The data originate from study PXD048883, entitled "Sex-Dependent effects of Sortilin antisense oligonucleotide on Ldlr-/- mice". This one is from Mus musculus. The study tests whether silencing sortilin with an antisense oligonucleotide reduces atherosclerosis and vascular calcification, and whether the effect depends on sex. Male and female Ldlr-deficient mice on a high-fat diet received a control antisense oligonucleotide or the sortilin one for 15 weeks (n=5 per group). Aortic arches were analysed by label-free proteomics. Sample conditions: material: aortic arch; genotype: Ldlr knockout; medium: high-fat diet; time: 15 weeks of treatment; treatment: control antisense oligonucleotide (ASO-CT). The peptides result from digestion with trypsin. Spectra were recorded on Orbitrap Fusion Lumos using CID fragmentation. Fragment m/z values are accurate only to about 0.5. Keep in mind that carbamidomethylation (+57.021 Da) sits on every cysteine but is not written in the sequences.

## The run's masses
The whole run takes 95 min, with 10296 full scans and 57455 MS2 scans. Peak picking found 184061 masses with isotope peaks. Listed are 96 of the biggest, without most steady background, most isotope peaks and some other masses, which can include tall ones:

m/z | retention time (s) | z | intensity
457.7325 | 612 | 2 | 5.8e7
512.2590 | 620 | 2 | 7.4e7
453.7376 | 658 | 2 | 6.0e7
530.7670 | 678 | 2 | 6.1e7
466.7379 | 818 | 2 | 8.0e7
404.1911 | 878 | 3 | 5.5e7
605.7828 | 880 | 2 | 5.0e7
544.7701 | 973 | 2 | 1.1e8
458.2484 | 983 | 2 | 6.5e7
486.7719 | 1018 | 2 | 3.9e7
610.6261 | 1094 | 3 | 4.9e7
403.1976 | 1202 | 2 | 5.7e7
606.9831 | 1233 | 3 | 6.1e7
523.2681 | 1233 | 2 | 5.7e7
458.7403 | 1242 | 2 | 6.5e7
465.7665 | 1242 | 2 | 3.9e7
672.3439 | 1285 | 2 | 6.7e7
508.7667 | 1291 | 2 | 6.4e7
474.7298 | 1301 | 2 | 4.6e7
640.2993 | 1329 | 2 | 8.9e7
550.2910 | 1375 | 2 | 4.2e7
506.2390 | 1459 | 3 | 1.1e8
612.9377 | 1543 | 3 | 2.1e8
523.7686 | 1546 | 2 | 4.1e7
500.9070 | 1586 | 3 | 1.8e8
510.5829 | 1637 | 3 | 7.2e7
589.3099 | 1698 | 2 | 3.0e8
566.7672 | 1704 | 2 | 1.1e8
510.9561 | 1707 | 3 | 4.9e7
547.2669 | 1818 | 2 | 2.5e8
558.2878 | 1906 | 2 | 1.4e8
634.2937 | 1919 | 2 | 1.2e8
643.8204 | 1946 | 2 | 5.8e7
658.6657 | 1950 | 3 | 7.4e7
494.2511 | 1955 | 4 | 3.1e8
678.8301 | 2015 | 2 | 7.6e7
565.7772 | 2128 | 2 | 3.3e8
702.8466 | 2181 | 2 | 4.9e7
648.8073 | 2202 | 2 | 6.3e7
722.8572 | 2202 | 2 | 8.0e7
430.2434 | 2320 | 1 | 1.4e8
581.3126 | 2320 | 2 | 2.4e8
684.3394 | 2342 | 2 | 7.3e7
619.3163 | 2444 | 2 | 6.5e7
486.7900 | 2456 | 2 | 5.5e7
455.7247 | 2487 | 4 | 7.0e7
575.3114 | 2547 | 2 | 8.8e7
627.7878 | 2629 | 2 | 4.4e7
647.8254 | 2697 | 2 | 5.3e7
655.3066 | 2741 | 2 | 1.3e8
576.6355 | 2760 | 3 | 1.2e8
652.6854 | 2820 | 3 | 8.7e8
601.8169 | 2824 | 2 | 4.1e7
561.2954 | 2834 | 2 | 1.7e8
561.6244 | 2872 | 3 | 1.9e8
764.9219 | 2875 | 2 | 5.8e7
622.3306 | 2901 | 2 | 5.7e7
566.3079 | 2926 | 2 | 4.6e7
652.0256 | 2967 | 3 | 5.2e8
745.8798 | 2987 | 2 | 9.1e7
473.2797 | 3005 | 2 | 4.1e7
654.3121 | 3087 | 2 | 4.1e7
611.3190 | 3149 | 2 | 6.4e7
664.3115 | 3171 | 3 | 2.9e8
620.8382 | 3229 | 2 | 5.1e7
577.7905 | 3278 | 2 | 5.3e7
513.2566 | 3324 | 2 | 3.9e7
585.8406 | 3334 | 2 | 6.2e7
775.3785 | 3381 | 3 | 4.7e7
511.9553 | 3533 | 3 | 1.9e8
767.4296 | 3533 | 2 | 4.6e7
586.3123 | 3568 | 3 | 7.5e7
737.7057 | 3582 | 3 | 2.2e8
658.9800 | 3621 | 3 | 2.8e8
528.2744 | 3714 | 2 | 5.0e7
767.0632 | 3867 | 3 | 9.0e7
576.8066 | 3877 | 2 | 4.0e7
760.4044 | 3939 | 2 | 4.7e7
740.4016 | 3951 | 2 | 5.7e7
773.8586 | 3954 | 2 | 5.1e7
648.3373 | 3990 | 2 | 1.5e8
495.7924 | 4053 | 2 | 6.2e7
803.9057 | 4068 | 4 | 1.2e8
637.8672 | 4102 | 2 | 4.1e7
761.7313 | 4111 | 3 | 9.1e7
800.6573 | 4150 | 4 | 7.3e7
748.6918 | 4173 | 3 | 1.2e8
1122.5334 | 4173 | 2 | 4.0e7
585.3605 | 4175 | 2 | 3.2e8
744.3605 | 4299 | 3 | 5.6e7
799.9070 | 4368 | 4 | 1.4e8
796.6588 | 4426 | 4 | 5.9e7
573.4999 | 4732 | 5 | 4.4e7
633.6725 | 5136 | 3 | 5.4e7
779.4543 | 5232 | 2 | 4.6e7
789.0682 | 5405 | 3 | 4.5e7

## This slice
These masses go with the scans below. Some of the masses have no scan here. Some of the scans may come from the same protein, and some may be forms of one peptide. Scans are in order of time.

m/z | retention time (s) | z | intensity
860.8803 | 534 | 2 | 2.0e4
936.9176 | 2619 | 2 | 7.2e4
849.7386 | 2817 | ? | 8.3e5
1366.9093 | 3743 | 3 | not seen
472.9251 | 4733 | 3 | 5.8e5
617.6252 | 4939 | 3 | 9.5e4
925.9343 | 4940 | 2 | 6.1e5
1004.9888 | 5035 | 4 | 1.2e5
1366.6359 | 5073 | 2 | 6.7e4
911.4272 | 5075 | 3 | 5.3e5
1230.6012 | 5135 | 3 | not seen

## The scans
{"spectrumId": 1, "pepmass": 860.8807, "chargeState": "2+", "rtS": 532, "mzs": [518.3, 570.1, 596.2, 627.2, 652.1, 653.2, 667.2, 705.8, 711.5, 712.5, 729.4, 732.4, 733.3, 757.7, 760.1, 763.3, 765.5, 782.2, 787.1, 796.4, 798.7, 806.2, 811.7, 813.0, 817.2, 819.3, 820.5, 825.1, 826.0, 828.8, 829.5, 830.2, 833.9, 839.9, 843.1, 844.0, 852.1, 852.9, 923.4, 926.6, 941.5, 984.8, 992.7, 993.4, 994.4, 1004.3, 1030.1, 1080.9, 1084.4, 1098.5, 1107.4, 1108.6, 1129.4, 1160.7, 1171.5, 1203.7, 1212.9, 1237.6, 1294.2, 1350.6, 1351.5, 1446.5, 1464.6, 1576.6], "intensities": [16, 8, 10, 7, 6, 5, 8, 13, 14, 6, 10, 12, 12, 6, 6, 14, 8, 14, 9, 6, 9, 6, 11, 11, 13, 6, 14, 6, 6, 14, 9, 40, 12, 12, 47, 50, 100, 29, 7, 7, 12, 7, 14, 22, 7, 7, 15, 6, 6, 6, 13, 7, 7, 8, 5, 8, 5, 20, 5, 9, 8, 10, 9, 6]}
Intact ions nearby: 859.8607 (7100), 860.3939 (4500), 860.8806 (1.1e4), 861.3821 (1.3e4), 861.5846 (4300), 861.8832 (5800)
What each peak is:
y5: 518.3
y9: 992.7
y10 +D: 1107.4
y12 +NE: 1350.6
y13^2 +I: 732.4
y14^2 +Q: 796.4
b6: 729.4
b7 +T: 830.2
b10 +EED: 1203.7
b13 +GGE: 1446.5
b5-H2O: 596.2
b8-H2O: 941.5
prec-H2O^2: 852.1
y10 isotope: 1108.6
y12 isotope: 1351.5
Top candidate: EQINEDTEEDGGEKK
Probability: 0.99
Also possible: -
Source protein: High mobility group nucleosome-binding domain-containing protein 5 (Hmgn5, Q9JL35)

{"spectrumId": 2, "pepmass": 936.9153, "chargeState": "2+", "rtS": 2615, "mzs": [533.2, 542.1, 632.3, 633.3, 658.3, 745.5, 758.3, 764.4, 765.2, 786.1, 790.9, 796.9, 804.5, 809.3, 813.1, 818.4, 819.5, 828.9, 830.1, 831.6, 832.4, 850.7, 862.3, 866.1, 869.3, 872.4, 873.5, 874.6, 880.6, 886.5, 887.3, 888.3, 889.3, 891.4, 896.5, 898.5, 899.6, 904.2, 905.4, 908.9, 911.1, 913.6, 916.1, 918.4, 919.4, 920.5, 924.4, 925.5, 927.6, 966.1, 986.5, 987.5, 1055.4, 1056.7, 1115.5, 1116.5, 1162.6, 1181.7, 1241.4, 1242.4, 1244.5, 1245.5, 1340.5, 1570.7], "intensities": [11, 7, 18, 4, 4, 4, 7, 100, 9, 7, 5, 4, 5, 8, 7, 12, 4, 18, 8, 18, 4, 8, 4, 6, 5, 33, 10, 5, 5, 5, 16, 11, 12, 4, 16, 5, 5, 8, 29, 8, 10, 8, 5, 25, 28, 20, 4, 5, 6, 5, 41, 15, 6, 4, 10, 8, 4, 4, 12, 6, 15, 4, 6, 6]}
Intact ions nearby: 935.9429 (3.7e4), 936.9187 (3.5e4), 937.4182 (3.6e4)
What each peak is:
y4: 533.2
y5 +V: 632.3
y6 +W: 818.4
y7 +A: 889.3
y8 +P: 986.5
y9 +E: 1115.5
y10 +E: 1244.5
y13^2 +PGE: 764.4
y14^2 +E: 828.9
b7: 758.3
b8 +E: 887.3
b10 +PA: 1055.4
b11 +W: 1241.4
b12 +V: 1340.5
y7-NH3: 872.4
b8-H2O: 869.3
y5 isotope: 633.3
y6 isotope: 819.5
y7-NH3 isotope: 873.5
b8 isotope: 888.3
y8 isotope: 987.5
y9 isotope: 1116.5
b11 isotope: 1242.4
y10 isotope: 1245.5
Top candidate: SEEPGEEEPAWVQTER
Probability: 0.99
Also possible: -
Source protein: Reticulocalbin-3 (Rcn3, Q8BH97)

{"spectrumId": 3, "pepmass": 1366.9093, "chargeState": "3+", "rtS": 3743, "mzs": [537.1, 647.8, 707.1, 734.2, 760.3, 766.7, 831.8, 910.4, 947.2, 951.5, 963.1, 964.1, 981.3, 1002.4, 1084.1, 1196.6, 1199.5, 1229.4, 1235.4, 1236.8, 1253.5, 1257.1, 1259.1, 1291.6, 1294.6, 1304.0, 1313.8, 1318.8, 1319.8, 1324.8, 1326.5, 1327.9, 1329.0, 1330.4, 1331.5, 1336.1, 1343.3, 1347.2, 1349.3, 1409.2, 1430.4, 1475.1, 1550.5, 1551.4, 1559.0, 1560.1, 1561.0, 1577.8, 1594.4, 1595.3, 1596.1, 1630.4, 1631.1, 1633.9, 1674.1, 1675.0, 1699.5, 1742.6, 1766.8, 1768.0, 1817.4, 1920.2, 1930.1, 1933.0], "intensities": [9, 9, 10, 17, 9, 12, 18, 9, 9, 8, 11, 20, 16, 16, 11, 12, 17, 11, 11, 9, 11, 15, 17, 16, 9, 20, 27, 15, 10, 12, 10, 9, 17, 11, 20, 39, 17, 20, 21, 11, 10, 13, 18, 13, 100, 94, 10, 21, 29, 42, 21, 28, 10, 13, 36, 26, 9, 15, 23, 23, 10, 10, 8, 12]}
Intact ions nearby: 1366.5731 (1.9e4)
What each peak is:
y8: 1002.4
y20^2: 1196.6
y22^2 +ED: 1318.8
y27^2: 1559.0
y29^2 +AA: 1630.4
y30^2 +S: 1674.1
y32^2 +GE: 1766.8
b9: 910.4
b10 +A: 981.3
b7-H2O: 734.2
b14-H2O: 1331.5
y25^2 or b28-H2O^2: 1475.1
Top candidate: SM[+15.9949]MEAGESAAPASILEDDN[+0.9840]EEEIESADQEEEAHPEYK selected as M+1
Probability: 0.60
Also possible: SM[+15.9949]MEAGESAAPASILEDDNEEEIESADQ[+0.9840]EEEAHPEYK selected as M+1 - 0.10; SMM[+15.9949]EAGESAAPASILEDDNEEEIESADQEEEAHPEYK selected as M+2 - 0.10; SM[+15.9949]MEAGESAAPASILEDDNEEEIESADQEEEAHPEYK selected as M+2 - 0.10
Source protein: 1-phosphatidylinositol 4,5-bisphosphate phosphodiesterase (Plcb4, Q91UZ1)

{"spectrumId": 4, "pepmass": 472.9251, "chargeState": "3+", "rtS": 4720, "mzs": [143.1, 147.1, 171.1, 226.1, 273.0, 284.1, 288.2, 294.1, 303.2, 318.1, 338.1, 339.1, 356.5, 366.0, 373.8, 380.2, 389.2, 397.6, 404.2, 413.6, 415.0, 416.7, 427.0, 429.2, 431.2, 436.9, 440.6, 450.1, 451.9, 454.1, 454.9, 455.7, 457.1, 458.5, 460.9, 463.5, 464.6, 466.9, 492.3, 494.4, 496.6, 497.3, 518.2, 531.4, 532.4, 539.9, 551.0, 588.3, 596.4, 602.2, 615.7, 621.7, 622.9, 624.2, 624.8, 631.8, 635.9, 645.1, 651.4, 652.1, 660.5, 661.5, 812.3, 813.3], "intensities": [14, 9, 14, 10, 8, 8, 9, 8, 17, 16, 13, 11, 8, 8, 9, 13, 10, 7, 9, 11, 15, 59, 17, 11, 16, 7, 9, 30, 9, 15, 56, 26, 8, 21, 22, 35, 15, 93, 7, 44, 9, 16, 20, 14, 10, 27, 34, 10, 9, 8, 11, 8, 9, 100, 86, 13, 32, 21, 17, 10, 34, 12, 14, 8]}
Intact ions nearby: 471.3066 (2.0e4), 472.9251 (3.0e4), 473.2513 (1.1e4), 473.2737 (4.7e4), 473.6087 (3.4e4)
What each peak is:
y1 +K: 147.1
y4 +EIE: 518.2
y9^2: 596.4
y10^2 +P: 645.1
b2 +QP: 226.1
b5^2 +YPT: 294.1
b7^2 +RR: 450.1
b10^2 +EIE: 635.9
y3 or b3: 389.2
Top candidate: QPYPTRREIEK
Probability: 0.65
Also possible: -
Source protein: Activity-dependent neuroprotector homeobox protein (Adnp, Q9Z103), if the peptide is right

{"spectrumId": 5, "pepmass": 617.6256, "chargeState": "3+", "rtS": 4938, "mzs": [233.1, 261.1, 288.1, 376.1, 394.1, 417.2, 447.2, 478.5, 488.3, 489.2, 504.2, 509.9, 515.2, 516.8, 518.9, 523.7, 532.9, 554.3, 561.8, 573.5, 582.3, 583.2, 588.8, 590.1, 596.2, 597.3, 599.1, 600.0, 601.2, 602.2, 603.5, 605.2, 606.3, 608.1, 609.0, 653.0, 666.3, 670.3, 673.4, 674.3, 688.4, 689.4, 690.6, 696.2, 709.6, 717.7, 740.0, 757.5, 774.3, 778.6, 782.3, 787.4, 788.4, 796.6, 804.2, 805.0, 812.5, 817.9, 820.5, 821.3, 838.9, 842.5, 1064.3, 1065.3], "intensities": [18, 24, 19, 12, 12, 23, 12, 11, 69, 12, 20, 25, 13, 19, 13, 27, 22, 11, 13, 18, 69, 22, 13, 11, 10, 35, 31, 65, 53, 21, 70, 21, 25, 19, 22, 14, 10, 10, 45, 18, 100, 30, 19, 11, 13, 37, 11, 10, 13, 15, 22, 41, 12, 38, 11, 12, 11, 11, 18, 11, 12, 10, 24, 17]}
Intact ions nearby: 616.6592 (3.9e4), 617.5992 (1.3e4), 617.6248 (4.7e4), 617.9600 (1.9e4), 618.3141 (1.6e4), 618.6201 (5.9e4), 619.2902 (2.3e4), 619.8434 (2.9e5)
What each peak is:
y2 +LR: 288.1
y3 +E: 417.2
y4 +A: 488.3
y6 +SL: 688.4
y7 +V: 787.4
b3 +M[+15.9949]DL: 376.1
b4 +A: 447.2
b5 +G: 504.2
b8 +DSD: 821.3
b10 +GW: 1064.3
b10^2: 532.9
b11^2 +V: 582.3
b14^2 +SLA: 717.7
b15^2 +E: 782.3
b16^2 +L: 838.9
b10-H2O^2: 523.7
b13-H2O^2: 673.4
y10^2 or b11-H2O^2: 573.5
y4 isotope: 489.2
y6 isotope: 689.4
y7 isotope: 788.4
b10 isotope: 1065.3
Top candidate: M[+15.9949]DLAGDSDGWVSLAELR
Probability: 0.99
Also possible: -
Source protein: Reticulocalbin-3 (Rcn3, Q8BH97)

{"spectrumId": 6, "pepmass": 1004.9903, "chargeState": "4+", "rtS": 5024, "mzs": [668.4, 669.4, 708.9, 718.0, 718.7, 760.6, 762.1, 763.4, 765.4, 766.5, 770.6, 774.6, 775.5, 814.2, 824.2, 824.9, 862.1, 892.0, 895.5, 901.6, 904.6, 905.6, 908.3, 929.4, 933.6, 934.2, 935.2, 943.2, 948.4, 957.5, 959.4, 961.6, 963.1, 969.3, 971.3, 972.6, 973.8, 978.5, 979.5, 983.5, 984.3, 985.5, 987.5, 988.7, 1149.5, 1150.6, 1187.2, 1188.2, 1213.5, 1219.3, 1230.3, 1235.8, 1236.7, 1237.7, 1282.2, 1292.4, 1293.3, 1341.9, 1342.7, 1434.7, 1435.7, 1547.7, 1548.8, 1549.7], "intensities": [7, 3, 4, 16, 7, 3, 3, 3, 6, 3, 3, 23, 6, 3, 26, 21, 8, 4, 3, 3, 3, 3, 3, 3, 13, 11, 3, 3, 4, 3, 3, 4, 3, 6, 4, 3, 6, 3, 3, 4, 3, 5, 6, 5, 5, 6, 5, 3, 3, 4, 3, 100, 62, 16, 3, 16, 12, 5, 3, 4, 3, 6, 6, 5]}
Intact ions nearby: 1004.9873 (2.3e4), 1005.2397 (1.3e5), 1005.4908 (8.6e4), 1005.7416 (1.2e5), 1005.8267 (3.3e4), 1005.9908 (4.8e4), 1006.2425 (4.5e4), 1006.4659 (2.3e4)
What each peak is:
y22^2: 1235.8
y22^3: 824.2
y23^2 +L: 1292.4
b9: 929.4
b11 +GY: 1149.5
b13^2 +WV: 718.0
b14 +L: 1547.7
b14^2: 774.6
b14 isotope: 1548.8
Top candidate: DGRLDGSEVGYWVLPPSQDQPLVEANHLLHESDTDK
Probability: 0.90
Also possible: -
Source protein: Reticulocalbin-3 (Rcn3, Q8BH97)

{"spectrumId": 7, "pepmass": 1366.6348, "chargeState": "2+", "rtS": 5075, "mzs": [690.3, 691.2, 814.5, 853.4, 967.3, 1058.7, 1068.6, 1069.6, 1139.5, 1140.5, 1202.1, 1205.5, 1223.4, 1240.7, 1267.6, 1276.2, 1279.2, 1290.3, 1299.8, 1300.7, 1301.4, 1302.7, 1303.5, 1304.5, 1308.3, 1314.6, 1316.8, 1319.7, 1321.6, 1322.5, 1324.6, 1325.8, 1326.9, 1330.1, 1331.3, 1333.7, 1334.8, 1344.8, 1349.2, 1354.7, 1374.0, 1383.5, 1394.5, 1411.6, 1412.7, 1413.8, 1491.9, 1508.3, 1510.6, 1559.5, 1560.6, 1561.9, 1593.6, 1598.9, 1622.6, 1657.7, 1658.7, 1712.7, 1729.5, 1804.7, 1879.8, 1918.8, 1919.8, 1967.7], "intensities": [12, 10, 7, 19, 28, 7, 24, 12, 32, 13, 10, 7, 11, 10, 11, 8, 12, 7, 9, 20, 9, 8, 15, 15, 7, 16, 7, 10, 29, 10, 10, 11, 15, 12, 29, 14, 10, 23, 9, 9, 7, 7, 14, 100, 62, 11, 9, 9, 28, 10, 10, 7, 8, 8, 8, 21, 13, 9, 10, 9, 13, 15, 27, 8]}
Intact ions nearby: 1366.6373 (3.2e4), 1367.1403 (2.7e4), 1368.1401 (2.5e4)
What each peak is:
y6: 690.3
y7 +Y: 853.4
y8 +N: 967.3
y9 +T: 1068.6
y10 +A: 1139.5
y11 +Q: 1267.6
y13 +GS: 1411.6
y14 +V: 1510.6
y15 +F: 1657.7
y16 +M[+15.9949]: 1804.7
y17 +N: 1918.8
y23^2: 1331.3
b7: 814.5
b11: 1321.6
b14 +GSQ: 1593.6
b17 +ATN: 1879.8
b10-NH3: 1205.5
b11-H2O: 1303.5
y9 isotope: 1069.6
y10 isotope: 1140.5
b11 isotope: 1322.5
y13 isotope: 1412.7
y15 isotope: 1658.7
Top candidate: AEILSNWNM[+15.9949]FVGSQATNYGEDLTR
Probability: 0.99
Also possible: -
Source protein: Reticulocalbin-3 (Rcn3, Q8BH97)

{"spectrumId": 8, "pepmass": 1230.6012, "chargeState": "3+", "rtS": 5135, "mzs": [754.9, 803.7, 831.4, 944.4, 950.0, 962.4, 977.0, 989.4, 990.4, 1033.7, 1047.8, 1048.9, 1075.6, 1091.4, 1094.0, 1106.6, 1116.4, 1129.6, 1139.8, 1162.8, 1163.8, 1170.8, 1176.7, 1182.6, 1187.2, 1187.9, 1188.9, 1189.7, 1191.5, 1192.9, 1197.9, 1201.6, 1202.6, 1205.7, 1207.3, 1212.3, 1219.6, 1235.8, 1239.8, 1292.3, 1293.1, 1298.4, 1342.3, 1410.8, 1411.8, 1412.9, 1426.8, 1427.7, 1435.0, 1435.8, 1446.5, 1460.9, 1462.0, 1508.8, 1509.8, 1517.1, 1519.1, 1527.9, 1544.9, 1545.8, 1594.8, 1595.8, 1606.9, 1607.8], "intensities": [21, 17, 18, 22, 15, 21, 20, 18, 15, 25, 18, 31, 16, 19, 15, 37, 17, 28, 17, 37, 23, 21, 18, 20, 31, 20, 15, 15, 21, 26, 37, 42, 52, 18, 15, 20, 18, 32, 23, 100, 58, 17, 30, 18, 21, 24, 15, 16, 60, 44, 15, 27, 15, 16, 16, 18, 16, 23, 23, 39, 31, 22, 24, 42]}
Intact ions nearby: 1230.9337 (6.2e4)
What each peak is:
y7: 831.4
y8 +L: 944.4
y13: 1508.8
y13^2: 754.9
y14 +V: 1607.8
y21^2: 1187.2
y22^2 +P: 1235.8
y23^2 +L: 1292.3
y25^2 +WV: 1435.0
y27^2 +GY: 1544.9
y32^3: 1192.9
b11: 1219.6
b20^2: 1091.4
b9-H2O: 989.4
b11-H2O: 1201.6
b10 or y29^3: 1106.6
b22^2 or a11: 1191.5
y13 isotope: 1509.8
Top candidate: LDGSEVGYWVLPPSQDQPLVEANHLLHESDTDK selected as M+1
Probability: 0.90
Also possible: -
Source protein: Reticulocalbin-3 (Rcn3, Q8BH97)

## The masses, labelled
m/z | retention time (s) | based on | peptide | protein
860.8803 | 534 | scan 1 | EQINEDTEEDGGEKK | Hmgn5
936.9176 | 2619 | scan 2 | SEEPGEEEPAWVQTER | Rcn3
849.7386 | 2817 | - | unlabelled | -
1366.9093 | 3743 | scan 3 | SM[+15.9949]MEAGESAAPASILEDDN[+0.9840]EEEIESADQEEEAHPEYK selected as M+1 (modification uncertain) | Plcb4
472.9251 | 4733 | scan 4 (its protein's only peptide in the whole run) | QPYPTRREIEK (uncertain) | Adnp, if the peptide is right (rests on one peptide)
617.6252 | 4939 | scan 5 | M[+15.9949]DLAGDSDGWVSLAELR | Rcn3
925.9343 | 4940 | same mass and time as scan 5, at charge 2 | M[+15.9949]DLAGDSDGWVSLAELR | Rcn3
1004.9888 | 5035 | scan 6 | DGRLDGSEVGYWVLPPSQDQPLVEANHLLHESDTDK | Rcn3
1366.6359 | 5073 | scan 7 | AEILSNWNM[+15.9949]FVGSQATNYGEDLTR | Rcn3
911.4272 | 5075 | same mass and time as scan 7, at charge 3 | AEILSNWNM[+15.9949]FVGSQATNYGEDLTR | Rcn3
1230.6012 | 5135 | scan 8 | LDGSEVGYWVLPPSQDQPLVEANHLLHESDTDK selected as M+1 | Rcn3

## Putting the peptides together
- Scans 2, 5, 6, 7 and 8: 5 peptides of Reticulocalbin-3 (Rcn3, Q8BH97). These scans cover residues 87-103, 231-246, 258-293 and 300-323 of its 328 residues.